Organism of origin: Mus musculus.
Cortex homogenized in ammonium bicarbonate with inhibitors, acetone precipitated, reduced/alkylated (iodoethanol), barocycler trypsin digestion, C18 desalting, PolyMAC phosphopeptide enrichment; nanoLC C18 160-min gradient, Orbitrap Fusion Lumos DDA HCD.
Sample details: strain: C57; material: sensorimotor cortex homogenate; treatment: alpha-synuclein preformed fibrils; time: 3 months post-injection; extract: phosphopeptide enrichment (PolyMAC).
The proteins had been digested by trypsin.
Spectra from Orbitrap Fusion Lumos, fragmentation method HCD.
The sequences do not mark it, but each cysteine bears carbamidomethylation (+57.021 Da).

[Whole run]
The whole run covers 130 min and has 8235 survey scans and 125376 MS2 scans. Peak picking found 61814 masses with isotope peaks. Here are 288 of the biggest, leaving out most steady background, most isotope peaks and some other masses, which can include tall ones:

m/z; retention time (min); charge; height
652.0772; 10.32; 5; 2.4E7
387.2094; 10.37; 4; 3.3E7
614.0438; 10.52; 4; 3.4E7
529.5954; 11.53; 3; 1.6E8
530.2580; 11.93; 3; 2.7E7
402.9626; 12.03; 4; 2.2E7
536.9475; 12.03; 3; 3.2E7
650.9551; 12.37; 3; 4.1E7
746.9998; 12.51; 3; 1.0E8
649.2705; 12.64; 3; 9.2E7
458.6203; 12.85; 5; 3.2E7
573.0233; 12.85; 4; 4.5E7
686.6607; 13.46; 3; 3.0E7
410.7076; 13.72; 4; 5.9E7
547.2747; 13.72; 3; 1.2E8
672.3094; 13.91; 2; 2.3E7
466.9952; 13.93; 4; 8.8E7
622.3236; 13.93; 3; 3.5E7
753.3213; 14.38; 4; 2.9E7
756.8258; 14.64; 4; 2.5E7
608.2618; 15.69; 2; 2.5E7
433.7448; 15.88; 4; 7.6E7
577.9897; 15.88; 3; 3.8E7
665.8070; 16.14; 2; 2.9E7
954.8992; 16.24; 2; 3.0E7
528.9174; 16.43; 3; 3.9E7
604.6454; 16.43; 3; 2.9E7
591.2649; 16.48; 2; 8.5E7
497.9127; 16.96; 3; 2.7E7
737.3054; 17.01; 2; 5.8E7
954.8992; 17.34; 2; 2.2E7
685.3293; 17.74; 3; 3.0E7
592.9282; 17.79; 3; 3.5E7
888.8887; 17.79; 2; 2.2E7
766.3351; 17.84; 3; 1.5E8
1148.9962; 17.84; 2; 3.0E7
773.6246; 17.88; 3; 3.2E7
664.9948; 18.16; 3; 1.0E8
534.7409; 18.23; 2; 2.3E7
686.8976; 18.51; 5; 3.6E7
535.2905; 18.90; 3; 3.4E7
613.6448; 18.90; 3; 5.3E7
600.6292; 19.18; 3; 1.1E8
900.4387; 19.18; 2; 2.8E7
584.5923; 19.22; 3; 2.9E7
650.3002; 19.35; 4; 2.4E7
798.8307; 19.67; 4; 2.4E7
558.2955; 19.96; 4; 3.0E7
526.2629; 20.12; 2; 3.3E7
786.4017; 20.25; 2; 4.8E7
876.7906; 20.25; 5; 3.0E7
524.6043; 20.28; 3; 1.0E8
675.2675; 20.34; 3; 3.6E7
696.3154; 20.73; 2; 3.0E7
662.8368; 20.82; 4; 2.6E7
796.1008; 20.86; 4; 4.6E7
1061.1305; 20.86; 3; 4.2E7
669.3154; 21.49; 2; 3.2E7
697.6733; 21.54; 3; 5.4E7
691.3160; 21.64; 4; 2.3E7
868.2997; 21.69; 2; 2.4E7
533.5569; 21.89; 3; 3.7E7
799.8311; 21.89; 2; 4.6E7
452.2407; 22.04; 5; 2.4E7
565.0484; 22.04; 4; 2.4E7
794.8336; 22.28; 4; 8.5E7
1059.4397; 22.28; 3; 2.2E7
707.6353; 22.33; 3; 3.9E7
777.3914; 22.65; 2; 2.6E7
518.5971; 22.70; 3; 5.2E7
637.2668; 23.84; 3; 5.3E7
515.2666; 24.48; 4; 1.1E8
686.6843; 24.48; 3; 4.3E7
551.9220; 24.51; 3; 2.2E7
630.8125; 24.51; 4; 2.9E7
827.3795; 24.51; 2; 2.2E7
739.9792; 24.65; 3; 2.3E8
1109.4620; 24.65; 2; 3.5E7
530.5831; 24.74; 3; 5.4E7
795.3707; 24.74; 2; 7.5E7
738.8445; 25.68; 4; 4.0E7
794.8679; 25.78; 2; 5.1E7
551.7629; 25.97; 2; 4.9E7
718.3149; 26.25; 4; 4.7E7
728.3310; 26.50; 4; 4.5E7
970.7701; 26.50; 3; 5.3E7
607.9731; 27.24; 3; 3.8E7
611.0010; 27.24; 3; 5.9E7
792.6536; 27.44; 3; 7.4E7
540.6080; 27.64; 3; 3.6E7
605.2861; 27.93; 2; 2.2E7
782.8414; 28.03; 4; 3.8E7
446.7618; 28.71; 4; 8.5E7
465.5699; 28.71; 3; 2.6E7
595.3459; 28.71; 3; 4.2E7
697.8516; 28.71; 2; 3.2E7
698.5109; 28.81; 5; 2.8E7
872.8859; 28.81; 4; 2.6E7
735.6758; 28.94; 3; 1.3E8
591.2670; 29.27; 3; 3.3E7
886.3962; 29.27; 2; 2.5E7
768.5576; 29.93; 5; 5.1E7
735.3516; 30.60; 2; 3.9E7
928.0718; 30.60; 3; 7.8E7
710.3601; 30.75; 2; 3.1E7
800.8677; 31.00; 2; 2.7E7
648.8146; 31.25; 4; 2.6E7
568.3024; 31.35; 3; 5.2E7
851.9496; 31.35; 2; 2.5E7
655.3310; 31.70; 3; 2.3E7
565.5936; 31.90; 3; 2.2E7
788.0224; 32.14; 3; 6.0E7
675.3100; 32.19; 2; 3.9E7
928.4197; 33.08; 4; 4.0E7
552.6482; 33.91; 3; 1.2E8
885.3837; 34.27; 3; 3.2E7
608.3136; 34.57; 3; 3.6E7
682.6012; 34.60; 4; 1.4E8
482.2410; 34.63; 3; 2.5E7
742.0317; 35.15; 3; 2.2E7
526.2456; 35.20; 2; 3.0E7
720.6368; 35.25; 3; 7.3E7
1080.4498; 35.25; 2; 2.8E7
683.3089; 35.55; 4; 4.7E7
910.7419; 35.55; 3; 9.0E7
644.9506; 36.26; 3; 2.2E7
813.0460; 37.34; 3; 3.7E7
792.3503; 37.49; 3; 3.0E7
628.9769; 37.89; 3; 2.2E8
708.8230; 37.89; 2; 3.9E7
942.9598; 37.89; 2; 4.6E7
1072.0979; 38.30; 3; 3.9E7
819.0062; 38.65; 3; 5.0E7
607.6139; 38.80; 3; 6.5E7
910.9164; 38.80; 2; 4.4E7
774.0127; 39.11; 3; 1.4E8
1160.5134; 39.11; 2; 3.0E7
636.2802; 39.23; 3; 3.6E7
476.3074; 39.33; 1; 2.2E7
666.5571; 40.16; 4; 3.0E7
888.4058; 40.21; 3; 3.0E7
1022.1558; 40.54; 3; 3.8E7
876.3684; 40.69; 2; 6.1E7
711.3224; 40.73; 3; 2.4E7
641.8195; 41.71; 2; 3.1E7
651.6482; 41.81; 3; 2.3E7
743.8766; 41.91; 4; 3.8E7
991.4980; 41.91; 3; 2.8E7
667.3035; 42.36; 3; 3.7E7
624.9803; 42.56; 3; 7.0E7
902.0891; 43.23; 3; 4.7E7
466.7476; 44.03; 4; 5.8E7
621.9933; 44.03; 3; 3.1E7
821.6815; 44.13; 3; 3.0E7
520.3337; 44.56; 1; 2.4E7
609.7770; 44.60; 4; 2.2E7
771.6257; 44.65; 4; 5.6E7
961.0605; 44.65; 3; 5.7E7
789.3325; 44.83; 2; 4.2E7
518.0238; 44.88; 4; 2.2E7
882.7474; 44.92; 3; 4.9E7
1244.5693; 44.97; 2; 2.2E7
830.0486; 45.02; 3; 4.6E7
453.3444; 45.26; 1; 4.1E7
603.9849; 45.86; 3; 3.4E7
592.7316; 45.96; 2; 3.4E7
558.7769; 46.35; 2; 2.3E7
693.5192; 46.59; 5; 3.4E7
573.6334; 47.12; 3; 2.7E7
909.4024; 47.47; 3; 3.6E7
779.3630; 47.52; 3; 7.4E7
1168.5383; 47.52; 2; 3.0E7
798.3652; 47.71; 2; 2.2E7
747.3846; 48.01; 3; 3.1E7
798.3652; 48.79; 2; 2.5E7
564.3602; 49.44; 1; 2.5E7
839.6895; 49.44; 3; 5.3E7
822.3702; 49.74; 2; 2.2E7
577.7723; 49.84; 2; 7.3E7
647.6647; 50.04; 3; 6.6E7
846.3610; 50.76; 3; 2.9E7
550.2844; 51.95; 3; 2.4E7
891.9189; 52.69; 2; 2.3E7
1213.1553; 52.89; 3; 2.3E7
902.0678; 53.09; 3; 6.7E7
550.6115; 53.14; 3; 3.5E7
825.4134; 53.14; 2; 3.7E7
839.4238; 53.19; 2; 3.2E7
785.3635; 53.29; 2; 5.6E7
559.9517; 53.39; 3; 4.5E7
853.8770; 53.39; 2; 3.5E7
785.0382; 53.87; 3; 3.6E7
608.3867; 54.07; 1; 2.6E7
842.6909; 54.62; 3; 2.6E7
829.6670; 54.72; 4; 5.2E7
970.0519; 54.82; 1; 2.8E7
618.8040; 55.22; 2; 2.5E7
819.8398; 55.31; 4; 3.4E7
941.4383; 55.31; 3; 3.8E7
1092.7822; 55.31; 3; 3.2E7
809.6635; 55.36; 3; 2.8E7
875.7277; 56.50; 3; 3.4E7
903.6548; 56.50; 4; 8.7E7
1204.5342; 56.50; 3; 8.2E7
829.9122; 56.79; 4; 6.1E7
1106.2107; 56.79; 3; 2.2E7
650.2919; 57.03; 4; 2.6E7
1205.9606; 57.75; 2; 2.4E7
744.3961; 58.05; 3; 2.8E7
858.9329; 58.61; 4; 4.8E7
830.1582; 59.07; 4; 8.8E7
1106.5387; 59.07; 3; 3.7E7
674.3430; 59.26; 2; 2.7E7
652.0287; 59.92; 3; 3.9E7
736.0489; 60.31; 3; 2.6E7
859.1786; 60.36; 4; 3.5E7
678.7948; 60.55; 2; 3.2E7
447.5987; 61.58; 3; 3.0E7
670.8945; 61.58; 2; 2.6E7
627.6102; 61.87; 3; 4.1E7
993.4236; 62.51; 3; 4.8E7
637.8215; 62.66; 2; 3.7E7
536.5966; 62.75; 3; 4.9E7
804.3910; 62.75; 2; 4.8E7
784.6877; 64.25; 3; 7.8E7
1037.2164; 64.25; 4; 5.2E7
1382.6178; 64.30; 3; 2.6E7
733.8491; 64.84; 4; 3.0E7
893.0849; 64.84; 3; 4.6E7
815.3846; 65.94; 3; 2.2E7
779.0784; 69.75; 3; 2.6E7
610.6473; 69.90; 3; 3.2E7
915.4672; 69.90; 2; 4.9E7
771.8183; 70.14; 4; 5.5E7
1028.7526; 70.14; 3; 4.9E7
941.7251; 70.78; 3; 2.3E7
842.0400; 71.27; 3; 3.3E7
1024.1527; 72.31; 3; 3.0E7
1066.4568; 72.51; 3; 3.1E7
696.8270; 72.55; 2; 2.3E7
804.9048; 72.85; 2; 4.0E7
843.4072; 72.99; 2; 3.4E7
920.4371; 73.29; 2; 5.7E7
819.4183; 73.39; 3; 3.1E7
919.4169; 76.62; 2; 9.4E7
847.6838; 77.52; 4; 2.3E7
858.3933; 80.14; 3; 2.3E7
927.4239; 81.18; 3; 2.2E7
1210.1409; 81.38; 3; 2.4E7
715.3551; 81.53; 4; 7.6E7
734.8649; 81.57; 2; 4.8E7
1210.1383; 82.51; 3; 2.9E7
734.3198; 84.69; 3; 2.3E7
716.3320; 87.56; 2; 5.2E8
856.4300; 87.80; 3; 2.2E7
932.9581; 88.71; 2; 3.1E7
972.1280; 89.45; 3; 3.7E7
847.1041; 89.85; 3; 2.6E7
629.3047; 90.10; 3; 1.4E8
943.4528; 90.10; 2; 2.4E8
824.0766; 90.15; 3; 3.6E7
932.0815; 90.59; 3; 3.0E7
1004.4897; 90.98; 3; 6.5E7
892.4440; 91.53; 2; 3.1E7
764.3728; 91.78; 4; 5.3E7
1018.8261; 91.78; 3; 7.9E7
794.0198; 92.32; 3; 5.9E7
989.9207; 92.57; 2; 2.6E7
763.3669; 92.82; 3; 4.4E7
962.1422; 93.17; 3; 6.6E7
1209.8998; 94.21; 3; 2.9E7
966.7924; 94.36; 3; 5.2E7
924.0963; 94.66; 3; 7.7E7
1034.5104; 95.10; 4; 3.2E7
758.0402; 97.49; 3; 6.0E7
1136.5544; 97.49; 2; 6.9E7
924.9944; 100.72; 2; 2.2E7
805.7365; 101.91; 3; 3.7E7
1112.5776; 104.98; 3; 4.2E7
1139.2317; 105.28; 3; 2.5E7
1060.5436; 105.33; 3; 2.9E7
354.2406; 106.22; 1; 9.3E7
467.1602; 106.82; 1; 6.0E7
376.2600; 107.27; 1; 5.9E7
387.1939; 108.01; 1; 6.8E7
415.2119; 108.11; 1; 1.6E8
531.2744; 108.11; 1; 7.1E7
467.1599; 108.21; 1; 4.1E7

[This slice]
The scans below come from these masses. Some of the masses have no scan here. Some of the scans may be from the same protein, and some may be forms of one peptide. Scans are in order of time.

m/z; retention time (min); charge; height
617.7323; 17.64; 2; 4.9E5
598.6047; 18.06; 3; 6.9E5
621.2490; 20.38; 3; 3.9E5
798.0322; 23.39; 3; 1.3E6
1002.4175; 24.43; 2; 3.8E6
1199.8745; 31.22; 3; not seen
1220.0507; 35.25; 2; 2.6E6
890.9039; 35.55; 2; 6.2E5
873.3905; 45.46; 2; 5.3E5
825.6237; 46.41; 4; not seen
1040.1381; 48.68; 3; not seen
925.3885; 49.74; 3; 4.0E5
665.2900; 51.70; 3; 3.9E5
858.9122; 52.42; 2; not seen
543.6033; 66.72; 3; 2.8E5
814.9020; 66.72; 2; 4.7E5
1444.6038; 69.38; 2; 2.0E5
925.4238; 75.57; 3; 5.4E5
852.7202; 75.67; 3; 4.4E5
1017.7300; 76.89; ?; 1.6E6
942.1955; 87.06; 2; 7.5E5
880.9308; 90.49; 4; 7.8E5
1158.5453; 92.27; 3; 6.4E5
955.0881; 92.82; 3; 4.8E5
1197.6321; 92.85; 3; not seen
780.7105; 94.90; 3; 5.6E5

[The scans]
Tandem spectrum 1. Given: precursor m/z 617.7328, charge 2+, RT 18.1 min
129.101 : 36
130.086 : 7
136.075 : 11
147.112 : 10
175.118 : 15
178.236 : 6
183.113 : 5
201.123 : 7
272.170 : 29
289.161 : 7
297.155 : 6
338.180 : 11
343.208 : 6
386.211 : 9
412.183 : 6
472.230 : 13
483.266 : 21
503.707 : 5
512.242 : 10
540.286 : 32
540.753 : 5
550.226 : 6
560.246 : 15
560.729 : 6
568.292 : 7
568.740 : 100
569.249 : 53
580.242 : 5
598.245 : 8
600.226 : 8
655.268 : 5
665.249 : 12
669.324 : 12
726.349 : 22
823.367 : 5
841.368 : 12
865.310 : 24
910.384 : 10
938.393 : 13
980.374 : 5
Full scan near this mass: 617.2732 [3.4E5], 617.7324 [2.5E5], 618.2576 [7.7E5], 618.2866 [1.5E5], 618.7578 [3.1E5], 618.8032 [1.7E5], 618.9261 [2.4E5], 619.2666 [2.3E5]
First choice: RDYDDMS[+79.9663]PR [0.85]; something unlisted [0.15]
Fragment ions:
136.075,immonium Y
175.118,y1
272.170,y2
472.230,y4-H3PO4
550.226,b4
568.740,p-H3PO4++
665.249,b5
865.310,b7-H3PO4
980.374,y8-H3PO4

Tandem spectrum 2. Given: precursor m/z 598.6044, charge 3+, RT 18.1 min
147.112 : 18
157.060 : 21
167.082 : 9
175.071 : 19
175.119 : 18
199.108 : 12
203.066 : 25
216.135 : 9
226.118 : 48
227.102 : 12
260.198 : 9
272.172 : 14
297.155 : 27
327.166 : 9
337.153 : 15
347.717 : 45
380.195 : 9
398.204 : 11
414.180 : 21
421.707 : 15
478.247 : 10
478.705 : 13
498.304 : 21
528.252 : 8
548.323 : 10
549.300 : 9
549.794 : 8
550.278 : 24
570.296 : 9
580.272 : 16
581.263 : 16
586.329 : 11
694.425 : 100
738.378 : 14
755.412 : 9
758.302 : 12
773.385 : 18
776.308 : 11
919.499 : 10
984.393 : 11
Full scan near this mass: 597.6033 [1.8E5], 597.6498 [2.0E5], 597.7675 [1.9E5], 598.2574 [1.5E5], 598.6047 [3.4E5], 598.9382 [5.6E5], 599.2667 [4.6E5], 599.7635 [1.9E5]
First choice: SDDSKSSS[+79.9663]PEPVTHLK [0.45]; SDDSKSS[+79.9663]SPEPVTHLK [0.15]; SDDS[+79.9663]KSSSPEPVTHLK [0.15]; SDDSKS[+79.9663]SSPEPVTHLK [0.10]
Fragment ions (best match):
147.112,y1
175.071,a2
203.066,b2
260.198,y2
347.717,y6++
498.304,y4
548.323,int PVTHL
694.425,y6
776.308,b8-H3PO4

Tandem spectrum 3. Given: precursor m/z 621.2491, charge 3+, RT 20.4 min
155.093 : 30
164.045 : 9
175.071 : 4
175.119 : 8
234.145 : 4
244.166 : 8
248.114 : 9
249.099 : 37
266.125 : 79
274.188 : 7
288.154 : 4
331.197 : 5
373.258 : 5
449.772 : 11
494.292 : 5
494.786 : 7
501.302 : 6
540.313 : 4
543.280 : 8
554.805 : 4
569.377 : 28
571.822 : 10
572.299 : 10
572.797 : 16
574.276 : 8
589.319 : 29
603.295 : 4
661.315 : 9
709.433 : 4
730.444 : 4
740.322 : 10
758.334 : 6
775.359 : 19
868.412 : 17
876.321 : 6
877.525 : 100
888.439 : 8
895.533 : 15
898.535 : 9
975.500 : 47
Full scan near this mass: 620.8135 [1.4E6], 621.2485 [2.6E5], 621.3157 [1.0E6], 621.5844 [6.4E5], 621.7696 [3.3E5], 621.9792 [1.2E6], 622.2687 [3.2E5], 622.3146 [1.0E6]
First choice: S[+79.9663]ASSDTSEELNSQDSPK [0.40]; SASS[+79.9663]DTSEELNSQDSPK [0.15]; SASSDTS[+79.9663]EELNSQDSPK [0.15]; SAS[+79.9663]SDTSEELNSQDSPK [0.10]; something unlisted [0.20]
Fragment ions (best match):
244.166,y2
331.197,y3
574.276,y5
661.315,y6
758.334,y7-NH3
775.359,y7
876.321,b9-H3PO4
888.439,y8

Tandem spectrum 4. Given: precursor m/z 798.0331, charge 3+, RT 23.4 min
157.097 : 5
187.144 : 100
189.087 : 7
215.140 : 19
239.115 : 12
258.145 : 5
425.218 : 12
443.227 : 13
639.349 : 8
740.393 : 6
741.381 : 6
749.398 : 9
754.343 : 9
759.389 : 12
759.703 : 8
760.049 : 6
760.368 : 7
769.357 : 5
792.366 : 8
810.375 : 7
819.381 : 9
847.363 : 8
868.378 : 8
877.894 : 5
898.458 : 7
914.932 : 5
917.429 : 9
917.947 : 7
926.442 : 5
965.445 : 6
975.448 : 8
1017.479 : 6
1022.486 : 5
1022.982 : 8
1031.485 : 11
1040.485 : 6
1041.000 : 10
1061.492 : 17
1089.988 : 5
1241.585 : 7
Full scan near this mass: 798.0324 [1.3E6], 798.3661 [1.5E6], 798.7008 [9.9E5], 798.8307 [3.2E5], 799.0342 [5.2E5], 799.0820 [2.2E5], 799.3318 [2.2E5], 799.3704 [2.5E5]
First choice: TISSSSERGSS[+79.9663]PTHSATPVHTSV [0.40]; TISSSSERGS[+79.9663]SPTHSATPVHTSV [0.10]; TIS[+79.9663]SSSERGSSPTHSATPVHTSV [0.10]; TISS[+79.9663]SSERGSSPTHSATPVHTSV [0.10]; something unlisted [0.30]
Fragment ions (best match):
187.144,a2
189.087,int TS
215.140,b2
239.115,int TH
425.218,y4-H2O
443.227,y4
639.349,y6
740.393,y7
792.366,p-NH3+++
868.378,b17-H2O++
898.458,y9
926.442,b19-H3PO4++
975.448,b19++
1040.485,y21-H3PO4++
1061.492,b11-H3PO4

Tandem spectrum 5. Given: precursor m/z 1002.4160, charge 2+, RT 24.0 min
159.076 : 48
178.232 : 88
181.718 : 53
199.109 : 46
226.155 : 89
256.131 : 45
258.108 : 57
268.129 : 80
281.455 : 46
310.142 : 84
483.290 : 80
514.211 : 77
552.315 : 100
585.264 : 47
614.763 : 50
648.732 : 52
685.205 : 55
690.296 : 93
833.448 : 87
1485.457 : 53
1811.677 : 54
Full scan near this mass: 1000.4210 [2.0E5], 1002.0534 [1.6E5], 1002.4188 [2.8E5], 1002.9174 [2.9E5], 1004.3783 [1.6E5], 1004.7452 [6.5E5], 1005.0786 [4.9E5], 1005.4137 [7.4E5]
First choice: KPASVS[+79.9663]PTT[+79.9663]PTSPTEGEAS [0.30]; KPASVS[+79.9663]PTTPTS[+79.9663]PTEGEAS [0.10]; KPASVSPTT[+79.9663]PTS[+79.9663]PTEGEAS [0.05]; something unlisted [0.55]
Fragment ions (best match):
159.076,y2-H2O
226.155,b2
256.131,int PAS
258.108,int GEA
483.290,b5
514.211,int PTEGE
552.315,b6-H3PO4
690.296,y7

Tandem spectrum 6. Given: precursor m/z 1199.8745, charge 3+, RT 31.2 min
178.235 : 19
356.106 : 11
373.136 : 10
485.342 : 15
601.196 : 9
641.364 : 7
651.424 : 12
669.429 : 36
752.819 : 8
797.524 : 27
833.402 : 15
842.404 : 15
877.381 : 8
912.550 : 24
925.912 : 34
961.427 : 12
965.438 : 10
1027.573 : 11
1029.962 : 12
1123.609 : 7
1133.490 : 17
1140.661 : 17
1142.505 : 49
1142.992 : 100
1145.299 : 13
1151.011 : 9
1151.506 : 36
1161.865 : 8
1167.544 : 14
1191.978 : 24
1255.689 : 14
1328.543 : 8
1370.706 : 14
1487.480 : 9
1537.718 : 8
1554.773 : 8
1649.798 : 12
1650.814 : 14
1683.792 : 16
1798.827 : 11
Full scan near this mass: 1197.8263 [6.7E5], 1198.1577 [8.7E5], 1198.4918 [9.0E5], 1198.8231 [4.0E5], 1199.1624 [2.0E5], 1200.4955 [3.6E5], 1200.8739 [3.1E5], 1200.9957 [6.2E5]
First choice: EELLRPQEKS[+79.9663]EQAEPPAAADTHEAGDQNEAEK [0.60]; something unlisted [0.40]
Fragment ions:
641.364,b5
877.381,y17++
925.912,y18++
961.427,y9
1123.609,b9
1649.798,b14-H3PO4
1650.814,b14-H3PO4 isotope

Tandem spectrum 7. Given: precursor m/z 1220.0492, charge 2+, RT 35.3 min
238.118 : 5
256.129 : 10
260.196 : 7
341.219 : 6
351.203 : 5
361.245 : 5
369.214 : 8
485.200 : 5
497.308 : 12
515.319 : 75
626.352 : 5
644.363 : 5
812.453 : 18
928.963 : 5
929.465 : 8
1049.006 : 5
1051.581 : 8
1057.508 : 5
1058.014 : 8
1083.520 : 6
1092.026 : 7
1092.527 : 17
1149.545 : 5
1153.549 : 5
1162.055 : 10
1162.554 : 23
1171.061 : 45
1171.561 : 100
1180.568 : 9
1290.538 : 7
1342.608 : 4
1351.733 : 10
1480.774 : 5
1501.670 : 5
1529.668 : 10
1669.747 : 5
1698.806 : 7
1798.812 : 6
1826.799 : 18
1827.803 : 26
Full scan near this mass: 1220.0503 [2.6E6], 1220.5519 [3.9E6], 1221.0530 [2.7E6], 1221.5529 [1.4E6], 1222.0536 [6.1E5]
First choice: TGS[+79.9663]QEGTSMEGSRPAAPAEPGTLK [0.65]; T[+79.9663]GSQEGTSMEGSRPAAPAEPGTLK [0.25]
Fragment ions (best match):
238.118,int PGT-H2O
256.129,int PGT
260.196,y2
361.245,y3
369.214,int PGTL
485.200,b5-H3PO4
497.308,y5-H2O
515.319,y5
626.352,y6-H2O
644.363,y6
812.453,y8
928.963,y19++
929.465,y19++ isotope
1049.006,y21-NH3++
1051.581,y11
1057.508,y21++
1058.014,y21++ isotope
1092.026,y22-H3PO4++
1092.527,y22-H3PO4++ isotope
1171.061,p-H3PO4++
1171.561,p-H3PO4++ isotope
1290.538,b13-H3PO4
1351.733,y14
1480.774,y15
1529.668,b16-H3PO4
1826.799,b19-H3PO4
1827.803,b19-H3PO4 isotope

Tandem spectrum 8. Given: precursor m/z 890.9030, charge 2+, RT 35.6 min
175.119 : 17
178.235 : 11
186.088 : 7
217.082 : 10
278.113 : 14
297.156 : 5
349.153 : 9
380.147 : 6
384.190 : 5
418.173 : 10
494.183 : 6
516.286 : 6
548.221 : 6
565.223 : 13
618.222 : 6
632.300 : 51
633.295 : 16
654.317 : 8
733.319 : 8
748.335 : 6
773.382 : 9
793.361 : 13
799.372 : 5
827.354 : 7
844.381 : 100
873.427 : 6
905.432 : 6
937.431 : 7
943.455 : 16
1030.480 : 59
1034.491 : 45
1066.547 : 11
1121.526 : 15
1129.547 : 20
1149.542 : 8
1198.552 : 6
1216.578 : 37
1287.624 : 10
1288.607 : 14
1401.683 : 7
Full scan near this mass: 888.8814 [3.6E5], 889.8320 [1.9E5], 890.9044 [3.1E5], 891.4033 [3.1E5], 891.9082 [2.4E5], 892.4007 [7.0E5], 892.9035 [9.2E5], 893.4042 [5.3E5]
First choice: TDYNASVSVPDSSGPER [0.99]
Fragment ions:
175.119,y1
186.088,int NA
217.082,b2
278.113,int YN
349.153,int YNA
380.147,b3
384.190,y3-NH3
494.183,b4
565.223,b5
632.300,y6
733.319,b7-H2O
827.354,y8-NH3
844.381,y8
937.431,b9
943.455,y9
1030.480,y10
1034.491,b10
1129.547,y11
1198.552,y12-H2O
1216.578,y12
1287.624,y13
1401.683,y14

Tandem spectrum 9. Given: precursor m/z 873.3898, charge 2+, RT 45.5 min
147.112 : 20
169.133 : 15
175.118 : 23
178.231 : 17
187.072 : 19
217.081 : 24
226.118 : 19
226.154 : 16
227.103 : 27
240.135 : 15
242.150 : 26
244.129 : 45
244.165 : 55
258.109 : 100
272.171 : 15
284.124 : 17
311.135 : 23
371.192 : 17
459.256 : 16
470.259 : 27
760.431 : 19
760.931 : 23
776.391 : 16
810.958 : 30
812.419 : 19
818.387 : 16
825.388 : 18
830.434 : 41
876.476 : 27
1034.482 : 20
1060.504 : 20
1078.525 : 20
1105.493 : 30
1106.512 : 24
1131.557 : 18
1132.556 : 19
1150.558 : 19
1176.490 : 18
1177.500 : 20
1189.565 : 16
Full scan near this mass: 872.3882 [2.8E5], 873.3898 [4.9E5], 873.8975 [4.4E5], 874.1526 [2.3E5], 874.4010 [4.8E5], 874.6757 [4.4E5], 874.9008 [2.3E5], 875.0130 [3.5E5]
First choice: ADALQAGASQFETS[+79.9663]AAK [0.55]; ADALQAGASQFET[+79.9663]SAAK [0.30]
Fragment ions (best match):
147.112,y1
187.072,b2
258.109,b3
371.192,b4
459.256,y5-H3PO4
1060.504,b11
1078.525,y11-H3PO4
1176.490,y11
1177.500,y11 isotope

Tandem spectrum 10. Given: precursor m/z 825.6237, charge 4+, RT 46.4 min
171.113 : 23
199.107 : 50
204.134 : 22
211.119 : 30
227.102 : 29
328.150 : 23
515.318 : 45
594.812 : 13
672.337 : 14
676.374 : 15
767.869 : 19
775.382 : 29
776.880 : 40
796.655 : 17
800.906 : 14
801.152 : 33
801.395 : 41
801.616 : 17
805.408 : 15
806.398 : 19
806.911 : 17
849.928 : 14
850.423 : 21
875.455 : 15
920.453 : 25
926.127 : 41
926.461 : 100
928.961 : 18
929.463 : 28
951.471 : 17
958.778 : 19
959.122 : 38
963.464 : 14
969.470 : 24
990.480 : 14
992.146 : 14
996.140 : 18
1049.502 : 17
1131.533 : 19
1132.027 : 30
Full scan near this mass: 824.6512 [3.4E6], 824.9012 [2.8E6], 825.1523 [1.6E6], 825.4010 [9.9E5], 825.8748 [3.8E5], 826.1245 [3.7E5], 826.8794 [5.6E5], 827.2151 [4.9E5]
First choice: TPEPLS[+79.9663]RTGS[+79.9663]QEGTSMEGSRPAAPAEPGTLK [0.30]; TPEPLSRT[+79.9663]GS[+79.9663]QEGTSMEGSRPAAPAEPGTLK [0.15]; TPEPLS[+79.9663]RT[+79.9663]GSQEGTSMEGSRPAAPAEPGTLK [0.15]; something unlisted [0.40]
Fragment ions (best match):
171.113,a2
199.107,b2
328.150,b3
515.318,y5
676.374,y14++
849.928,y17++
850.423,y17++ isotope
920.453,y19-NH3++
928.961,y19++
929.463,y19++ isotope

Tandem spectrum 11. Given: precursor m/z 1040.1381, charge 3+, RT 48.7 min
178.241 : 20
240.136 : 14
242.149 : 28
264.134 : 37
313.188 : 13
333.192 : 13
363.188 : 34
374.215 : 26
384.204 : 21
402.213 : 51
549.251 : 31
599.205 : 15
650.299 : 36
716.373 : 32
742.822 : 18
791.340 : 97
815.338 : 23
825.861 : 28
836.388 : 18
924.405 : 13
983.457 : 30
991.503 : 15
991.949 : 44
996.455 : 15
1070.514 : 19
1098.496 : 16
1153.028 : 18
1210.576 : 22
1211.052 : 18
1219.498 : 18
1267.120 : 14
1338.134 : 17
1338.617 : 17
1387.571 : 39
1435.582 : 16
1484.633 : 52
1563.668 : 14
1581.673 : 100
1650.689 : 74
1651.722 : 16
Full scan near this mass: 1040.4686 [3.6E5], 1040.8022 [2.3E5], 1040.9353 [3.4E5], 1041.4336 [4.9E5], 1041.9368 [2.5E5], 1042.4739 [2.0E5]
First choice: unknown

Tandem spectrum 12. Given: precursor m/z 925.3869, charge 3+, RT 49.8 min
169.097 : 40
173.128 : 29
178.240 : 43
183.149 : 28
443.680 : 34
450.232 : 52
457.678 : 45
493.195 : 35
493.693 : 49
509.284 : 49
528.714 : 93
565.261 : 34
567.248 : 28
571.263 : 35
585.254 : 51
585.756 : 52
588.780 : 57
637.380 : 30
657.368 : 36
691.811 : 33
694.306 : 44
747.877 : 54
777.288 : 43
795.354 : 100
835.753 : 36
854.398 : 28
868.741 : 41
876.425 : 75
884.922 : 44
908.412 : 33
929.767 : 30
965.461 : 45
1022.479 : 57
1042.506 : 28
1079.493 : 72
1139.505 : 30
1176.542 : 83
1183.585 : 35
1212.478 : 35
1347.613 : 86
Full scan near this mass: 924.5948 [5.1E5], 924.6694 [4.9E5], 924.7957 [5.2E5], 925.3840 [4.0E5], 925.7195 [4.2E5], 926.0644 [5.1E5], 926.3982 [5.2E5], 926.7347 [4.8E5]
First choice: S[+79.9663]LSCHSVGSMDSVGGGPGGGLTEDSSTR [0.25]; SLS[+79.9663]CHSVGSMDSVGGGPGGGLTEDSSTR [0.20]; SLSCHS[+79.9663]VGSMDSVGGGPGGGLTEDSSTR [0.20]; SLSCHSVGS[+79.9663]MDSVGGGPGGGLTEDSSTR [0.20]; something unlisted [0.15]
Fragment ions (best match):
450.232,y4
565.261,y5
588.780,y12++
694.306,y6
795.354,y7
965.461,y9
1022.479,y10
1079.493,y11
1176.542,y12
1347.613,y15

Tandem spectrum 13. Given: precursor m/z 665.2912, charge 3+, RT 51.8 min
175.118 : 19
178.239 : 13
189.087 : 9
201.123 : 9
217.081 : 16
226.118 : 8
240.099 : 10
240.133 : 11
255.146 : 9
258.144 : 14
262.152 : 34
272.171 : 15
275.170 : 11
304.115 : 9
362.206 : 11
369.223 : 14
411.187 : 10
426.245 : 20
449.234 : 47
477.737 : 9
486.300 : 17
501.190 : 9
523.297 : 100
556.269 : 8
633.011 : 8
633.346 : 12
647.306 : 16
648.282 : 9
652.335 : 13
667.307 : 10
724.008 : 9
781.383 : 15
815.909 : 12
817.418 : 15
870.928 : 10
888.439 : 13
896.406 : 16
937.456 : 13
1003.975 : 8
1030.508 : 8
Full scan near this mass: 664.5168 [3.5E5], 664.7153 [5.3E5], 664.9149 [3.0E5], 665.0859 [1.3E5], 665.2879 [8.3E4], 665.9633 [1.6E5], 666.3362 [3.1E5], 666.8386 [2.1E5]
First choice: QEAVQEVS[+79.9663]FDEEPGPPR [0.99]
Fragment ions:
175.118,y1
240.099,b2-H2O
255.146,y2-NH3
262.152,y5++
272.171,y2
369.223,y3
411.187,b4-NH3
426.245,y4
523.297,y5
556.269,b5
652.335,y6
667.307,b6-H2O
781.383,y7
896.406,y8

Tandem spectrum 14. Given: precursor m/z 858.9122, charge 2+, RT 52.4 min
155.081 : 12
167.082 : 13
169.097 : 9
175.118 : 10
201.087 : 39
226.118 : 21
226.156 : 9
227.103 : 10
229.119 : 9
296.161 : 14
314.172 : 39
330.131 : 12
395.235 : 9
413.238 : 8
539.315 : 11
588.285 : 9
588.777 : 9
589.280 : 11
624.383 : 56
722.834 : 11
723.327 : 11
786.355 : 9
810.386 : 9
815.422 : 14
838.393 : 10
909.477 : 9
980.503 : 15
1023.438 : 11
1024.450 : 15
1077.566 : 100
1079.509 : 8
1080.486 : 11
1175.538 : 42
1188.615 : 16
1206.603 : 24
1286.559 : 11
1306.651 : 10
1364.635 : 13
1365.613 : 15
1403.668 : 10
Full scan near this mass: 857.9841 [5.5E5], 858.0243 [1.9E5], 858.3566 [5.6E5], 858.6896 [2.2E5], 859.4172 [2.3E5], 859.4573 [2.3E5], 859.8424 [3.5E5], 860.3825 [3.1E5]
First choice: EALVEPASES[+79.9663]PRPALA [0.80]; EALVEPAS[+79.9663]ESPRPALA [0.10]
Fragment ions (best match):
169.097,int PA
201.087,b2
227.103,int EP
229.119,int VE
296.161,b3-H2O
314.172,b3
395.235,b4-H2O
413.238,b4
588.285,y11++
624.383,y6
909.477,y9-H3PO4
980.503,y10-H3PO4
1077.566,y11-H3PO4
1175.538,y11
1206.603,y12-H3PO4
1286.559,y12-H2O
1403.668,y13

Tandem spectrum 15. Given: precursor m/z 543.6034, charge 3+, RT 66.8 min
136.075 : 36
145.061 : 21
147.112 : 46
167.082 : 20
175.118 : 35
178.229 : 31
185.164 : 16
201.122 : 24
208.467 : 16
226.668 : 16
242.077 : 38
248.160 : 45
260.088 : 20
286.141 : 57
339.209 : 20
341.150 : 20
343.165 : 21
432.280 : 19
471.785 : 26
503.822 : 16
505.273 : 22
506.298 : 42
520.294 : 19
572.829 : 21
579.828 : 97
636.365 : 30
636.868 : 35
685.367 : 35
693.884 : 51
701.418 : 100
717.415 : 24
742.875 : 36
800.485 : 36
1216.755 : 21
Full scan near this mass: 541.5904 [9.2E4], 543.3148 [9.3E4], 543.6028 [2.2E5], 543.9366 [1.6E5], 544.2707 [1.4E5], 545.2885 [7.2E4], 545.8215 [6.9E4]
First choice: GSDLFS[+79.9663]PKDAVAITK [0.99]
Fragment ions:
145.061,b2
147.112,y1
242.077,b3-H2O
248.160,y2
260.088,b3
286.141,int DAV
432.280,y4
471.785,y9++
506.298,y10-H3PO4++
579.828,y11-H3PO4++
636.365,y12-H3PO4++
636.868,y12-H3PO4++ isotope
685.367,y12++
693.884,y13-H3PO4++
717.415,y7
742.875,y13++

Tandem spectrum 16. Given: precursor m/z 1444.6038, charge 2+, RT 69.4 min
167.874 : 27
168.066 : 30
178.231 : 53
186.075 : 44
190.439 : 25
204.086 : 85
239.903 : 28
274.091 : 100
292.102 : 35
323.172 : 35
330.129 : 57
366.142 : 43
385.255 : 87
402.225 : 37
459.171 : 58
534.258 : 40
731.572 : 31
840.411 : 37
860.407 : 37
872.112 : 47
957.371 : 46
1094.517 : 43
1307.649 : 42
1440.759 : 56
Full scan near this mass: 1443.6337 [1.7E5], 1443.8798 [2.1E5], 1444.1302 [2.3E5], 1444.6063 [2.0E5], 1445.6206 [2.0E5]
First choice: no peptide assigned

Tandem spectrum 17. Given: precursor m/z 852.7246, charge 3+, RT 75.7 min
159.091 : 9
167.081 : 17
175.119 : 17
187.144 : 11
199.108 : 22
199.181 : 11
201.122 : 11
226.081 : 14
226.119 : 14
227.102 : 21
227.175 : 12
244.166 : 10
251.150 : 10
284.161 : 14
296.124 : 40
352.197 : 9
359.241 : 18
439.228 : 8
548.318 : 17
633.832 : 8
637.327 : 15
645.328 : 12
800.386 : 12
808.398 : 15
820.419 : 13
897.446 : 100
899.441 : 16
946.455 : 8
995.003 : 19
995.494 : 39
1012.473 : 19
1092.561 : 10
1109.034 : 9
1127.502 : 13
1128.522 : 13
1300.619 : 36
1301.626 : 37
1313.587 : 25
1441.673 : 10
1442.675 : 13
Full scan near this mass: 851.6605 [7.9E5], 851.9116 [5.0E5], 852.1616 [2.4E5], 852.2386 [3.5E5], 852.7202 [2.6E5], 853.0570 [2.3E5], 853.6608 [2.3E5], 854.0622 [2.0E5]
First choice: SSS[+79.9663]PEPVTHLKWDDPYYDIAR [0.50]; S[+79.9663]SSPEPVTHLKWDDPYYDIAR [0.30]; SS[+79.9663]SPEPVTHLKWDDPYYDIAR [0.20]
Fragment ions (best match):
159.091,immonium W
175.119,y1
352.197,int THL
359.241,y3
548.318,int PVTHL
637.327,y5
800.386,y6
897.446,y7
995.003,y16++
1012.473,y8
1127.502,y9
1313.587,y10
1441.673,y11
1442.675,y11 isotope

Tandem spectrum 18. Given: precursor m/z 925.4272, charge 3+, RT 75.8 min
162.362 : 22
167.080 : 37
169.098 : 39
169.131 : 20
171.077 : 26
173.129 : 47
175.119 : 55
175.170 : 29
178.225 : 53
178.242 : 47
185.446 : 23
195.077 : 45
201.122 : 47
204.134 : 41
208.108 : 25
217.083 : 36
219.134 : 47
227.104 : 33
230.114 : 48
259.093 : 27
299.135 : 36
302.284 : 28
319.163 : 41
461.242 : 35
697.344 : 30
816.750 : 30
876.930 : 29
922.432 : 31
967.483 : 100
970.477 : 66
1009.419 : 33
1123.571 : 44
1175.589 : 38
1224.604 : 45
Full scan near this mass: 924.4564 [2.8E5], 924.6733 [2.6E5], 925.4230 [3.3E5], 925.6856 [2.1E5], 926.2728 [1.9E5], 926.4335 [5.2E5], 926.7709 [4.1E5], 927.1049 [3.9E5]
First choice: unidentified

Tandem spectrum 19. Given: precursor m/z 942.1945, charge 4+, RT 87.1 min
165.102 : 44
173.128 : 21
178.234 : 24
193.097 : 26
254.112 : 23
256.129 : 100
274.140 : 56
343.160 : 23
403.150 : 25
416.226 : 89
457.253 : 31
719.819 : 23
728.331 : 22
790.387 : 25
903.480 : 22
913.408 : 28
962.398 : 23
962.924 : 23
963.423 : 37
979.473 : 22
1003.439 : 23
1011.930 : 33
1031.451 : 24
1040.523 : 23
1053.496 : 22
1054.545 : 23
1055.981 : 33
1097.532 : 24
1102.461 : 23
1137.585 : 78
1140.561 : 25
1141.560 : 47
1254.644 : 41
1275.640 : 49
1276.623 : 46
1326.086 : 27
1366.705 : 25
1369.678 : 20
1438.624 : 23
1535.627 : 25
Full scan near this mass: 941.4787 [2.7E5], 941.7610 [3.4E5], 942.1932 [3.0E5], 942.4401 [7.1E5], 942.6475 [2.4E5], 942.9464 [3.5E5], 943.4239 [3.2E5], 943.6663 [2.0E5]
First choice: SSVLPSALTTSAPSSAVSVVSSVDPTHASDTGGES[+79.9663]PGSR selected as M+1 [0.60]; something unlisted [0.40]
Fragment ions:
256.129,b3-H2O
274.140,b3
416.226,y4
728.331,y8-H3PO4
913.408,y19-H3PO4++
962.398,y19++
962.924,y20-H3PO4++
963.423,y20-H3PO4++ isotope
1011.930,y20++
1031.451,y11-H3PO4
1055.981,y22-H3PO4++
1102.461,y12-H3PO4
1276.623,y27-H3PO4++
1535.627,y15

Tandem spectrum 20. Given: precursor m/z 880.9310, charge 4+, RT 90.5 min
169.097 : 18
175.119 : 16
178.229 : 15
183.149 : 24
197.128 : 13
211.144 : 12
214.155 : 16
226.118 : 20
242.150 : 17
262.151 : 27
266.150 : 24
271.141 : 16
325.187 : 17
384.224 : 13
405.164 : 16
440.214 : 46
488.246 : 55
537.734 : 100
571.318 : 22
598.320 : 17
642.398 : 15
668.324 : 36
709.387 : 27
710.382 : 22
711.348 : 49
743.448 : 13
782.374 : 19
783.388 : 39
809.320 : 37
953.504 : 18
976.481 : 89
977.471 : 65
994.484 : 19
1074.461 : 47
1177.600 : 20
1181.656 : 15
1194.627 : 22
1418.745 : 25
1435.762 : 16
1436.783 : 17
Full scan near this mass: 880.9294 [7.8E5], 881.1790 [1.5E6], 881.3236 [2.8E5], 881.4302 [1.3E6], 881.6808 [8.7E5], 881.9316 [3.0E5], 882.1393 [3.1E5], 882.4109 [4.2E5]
First choice: QLGLAKDPLEEIQPLNDLDESQPPAPGS[+79.9663]PESR [0.90]
Fragment ions:
169.097,int PA
175.119,y1
183.149,int PL-CO
211.144,int PL
214.155,a2
226.118,int QP
242.150,b2
262.151,y2
266.150,int PPA
325.187,int PLN
405.164,y7++
440.214,int PLND
488.246,y4
537.734,y10++
668.324,int PLNDLD
709.387,b7-NH3
711.348,y7-H3PO4
782.374,y8-H3PO4
809.320,y7
976.481,y10-H3PO4
1074.461,y10
1177.600,b11-NH3
1194.627,b11
1418.745,b13-NH3

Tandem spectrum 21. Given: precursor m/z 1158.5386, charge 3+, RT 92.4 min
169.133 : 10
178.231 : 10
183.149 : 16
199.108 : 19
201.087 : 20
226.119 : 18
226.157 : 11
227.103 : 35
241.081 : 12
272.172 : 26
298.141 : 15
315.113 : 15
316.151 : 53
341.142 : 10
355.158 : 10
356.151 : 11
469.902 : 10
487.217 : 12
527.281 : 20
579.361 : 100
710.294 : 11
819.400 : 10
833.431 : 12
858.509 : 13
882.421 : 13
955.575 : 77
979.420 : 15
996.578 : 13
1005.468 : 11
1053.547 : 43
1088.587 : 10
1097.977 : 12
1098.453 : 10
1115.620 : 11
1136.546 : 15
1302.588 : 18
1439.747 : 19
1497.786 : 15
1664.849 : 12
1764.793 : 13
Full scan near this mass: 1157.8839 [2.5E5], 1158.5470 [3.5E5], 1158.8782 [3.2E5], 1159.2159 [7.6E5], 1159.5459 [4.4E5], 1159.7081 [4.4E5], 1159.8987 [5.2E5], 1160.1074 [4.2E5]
First choice: GPCMLCFIVHSPSGPAPAGPEEEPPLS[+79.9663]PPLPR [0.90]
Fragment ions:
199.108,int PE-CO
226.119,int GPA
227.103,int PE
272.172,y2
315.113,b3
527.281,y9++
579.361,y5
858.509,y8-H3PO4
955.575,y9-H3PO4
979.420,b8
1053.547,y9
1302.588,b11
1439.747,y13-H3PO4
1664.849,y16-H3PO4

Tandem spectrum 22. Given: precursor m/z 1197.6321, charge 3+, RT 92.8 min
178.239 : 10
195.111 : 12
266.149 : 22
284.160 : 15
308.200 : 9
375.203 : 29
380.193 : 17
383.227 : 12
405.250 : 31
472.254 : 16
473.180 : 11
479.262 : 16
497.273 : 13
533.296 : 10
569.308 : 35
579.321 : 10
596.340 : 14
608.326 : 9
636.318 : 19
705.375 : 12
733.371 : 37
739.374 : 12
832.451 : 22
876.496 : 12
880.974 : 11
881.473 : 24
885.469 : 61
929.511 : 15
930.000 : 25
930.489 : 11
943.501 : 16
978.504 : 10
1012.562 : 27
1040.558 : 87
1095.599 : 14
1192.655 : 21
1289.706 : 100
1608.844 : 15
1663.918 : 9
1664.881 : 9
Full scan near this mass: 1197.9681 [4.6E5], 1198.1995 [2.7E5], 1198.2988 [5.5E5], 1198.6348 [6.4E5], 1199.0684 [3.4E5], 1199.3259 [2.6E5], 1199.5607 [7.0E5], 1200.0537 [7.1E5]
First choice: VNPSVVPPPLPCAPPLPPPPPT[+79.9663]PPPLPPASALSDK [0.90]
Fragment ions:
266.149,int APP
284.160,int PSV
308.200,int PPL
380.193,b4-H2O
383.227,int PSVV
405.250,int PPPL
473.180,int PPPT[+79.9663]
479.262,b5-H2O
497.273,b5
533.296,y5
579.321,b6-NH3
596.340,b6
636.318,int PPLPCA
832.451,y17-H3PO4++
880.974,y18-H3PO4++
885.469,y9
929.511,y19-H3PO4++
978.504,y19++
1095.599,y11
1192.655,y12
1289.706,y13
1663.918,y17-H3PO4

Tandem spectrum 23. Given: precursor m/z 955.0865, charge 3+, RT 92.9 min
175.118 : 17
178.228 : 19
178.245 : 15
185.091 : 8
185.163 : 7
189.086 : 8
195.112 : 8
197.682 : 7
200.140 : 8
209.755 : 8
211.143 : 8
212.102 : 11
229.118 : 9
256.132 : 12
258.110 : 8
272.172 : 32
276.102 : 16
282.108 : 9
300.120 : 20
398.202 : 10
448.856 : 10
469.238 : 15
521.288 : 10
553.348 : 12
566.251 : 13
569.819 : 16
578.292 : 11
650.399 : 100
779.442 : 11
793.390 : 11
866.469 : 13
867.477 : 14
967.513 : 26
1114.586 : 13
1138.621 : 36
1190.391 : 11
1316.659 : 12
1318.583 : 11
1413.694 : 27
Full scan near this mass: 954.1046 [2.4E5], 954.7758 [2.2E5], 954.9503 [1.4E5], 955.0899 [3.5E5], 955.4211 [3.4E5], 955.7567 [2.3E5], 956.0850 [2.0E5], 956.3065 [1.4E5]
First choice: TSFDQDS[+79.9663]DVDIFPSDFTSEPPALPR [0.75]; TS[+79.9663]FDQDSDVDIFPSDFTSEPPALPR [0.15]; T[+79.9663]SFDQDSDVDIFPSDFTSEPPALPR [0.05]
Fragment ions (best match):
175.118,y1
185.091,int PS
189.086,b2
195.112,int PP
211.143,int LP
229.118,int DI
272.172,y2
282.108,int PSD-H2O
300.120,int PSD
553.348,y5
650.399,y6
779.442,y7
866.469,y8
867.477,y8 isotope
967.513,y9
1114.586,y10
1190.391,b10
1316.659,y12
1413.694,y13

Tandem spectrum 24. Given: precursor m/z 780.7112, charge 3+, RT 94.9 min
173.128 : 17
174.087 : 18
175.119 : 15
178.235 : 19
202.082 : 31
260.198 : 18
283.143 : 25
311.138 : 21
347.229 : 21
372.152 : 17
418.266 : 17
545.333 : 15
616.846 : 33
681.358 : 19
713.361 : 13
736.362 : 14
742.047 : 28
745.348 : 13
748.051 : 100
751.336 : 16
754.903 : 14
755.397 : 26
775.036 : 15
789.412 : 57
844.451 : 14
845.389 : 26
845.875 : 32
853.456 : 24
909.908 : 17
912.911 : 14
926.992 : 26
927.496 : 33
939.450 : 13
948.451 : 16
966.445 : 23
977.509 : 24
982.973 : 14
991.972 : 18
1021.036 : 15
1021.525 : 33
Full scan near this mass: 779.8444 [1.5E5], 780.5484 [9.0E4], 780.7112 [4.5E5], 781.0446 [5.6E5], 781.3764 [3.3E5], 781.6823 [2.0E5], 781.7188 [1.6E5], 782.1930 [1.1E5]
First choice: NSSTFKS[+79.9663]FEERVETTVASLK [0.90]; NSSTFKSFEERVET[+79.9663]TVASLK [0.05]
Fragment ions (best match):
174.087,a2
202.082,b2
260.198,y2
347.229,y3
372.152,b4-H2O
418.266,y4
616.846,y11++
748.051,p-H3PO4+++
754.903,y13++
775.036,p-NH3+++
789.412,y14-H3PO4++
853.456,y15-H3PO4++
926.992,y16-H3PO4++
927.496,y16-H3PO4++ isotope
977.509,y17-H3PO4++
991.972,b18-H3PO4++
1021.036,y18-H3PO4++

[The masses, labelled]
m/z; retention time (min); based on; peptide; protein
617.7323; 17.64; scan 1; RDYDDMS[+79.9663]PR; Hnrnpk
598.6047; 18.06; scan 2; SDDSKSSS[+79.9663]PEPVTHLK (site uncertain); Arhgap1
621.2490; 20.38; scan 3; S[+79.9663]ASSDTSEELNSQDSPK (only a guess); Nherf1, if the peptide is right
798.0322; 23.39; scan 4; TISSSSERGSS[+79.9663]PTHSATPVHTSV (only a guess); Mtmr1, if the peptide is right
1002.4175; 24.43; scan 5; KPASVS[+79.9663]PTT[+79.9663]PTSPTEGEAS (only a guess); Dync1li1, if the peptide is right
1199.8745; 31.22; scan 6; EELLRPQEKS[+79.9663]EQAEPPAAADTHEAGDQNEAEK (uncertain); Nherf1, if the peptide is right
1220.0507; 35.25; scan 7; TGS[+79.9663]QEGTSMEGSRPAAPAEPGTLK (site uncertain); Hid1
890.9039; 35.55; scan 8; TDYNASVSVPDSSGPER; Hnrnpk
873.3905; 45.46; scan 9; ADALQAGASQFETS[+79.9663]AAK (site uncertain); Vamp2 (or a close relative)
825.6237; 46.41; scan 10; TPEPLS[+79.9663]RTGS[+79.9663]QEGTSMEGSRPAAPAEPGTLK (only a guess); Hid1, if the peptide is right
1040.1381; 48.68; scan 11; unknown; -
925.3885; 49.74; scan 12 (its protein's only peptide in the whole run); S[+79.9663]LSCHSVGSMDSVGGGPGGGLTEDSSTR (only a guess); Nyap1, if the peptide is right (rests on one peptide)
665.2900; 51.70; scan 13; QEAVQEVS[+79.9663]FDEEPGPPR; Mast3
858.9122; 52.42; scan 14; EALVEPASES[+79.9663]PRPALA (site uncertain); Nherf1
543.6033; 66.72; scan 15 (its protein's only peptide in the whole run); GSDLFS[+79.9663]PKDAVAITK; Vps45 (rests on one peptide)
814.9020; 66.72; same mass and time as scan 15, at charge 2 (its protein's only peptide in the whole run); GSDLFS[+79.9663]PKDAVAITK; Vps45 (rests on one peptide)
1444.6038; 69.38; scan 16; unknown; -
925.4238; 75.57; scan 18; unknown; -
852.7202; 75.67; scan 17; SSS[+79.9663]PEPVTHLKWDDPYYDIAR (site uncertain); Arhgap1
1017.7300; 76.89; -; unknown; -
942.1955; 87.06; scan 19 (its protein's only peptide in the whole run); SSVLPSALTTSAPSSAVSVVSSVDPTHASDTGGES[+79.9663]PGSR selected as M+1 (uncertain); Lrba, if the peptide is right (rests on one peptide)
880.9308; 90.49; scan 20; QLGLAKDPLEEIQPLNDLDESQPPAPGS[+79.9663]PESR; Mast3
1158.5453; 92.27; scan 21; GPCMLCFIVHSPSGPAPAGPEEEPPLS[+79.9663]PPLPR; RIKEN cDNA B630019K06 gene (Q7TNS5)
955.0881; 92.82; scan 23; TSFDQDS[+79.9663]DVDIFPSDFTSEPPALPR (site uncertain); Top2b
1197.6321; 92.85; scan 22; VNPSVVPPPLPCAPPLPPPPPT[+79.9663]PPPLPPASALSDK; Wipf3
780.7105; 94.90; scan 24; NSSTFKS[+79.9663]FEERVETTVASLK (site uncertain); Tpd52l1

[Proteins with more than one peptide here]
- Scans 1 and 8: 2 peptides of Heterogeneous nuclear ribonucleoprotein K (Hnrnpk, P61979). These scans cover residues 70-86 and 278-286 of its 463 residues.
- Scans 2 and 17: 2 peptides of Rho GTPase-activating protein 1 (Arhgap1, Q5FWK3). These scans cover residues 44-69 of its 439 residues.
- Scans 13 and 20: 2 peptides of Microtubule-associated serine/threonine-protein kinase 3 (Mast3, Q3U214). These scans cover residues 343-374 and 1282-1298 of its 1321 residues.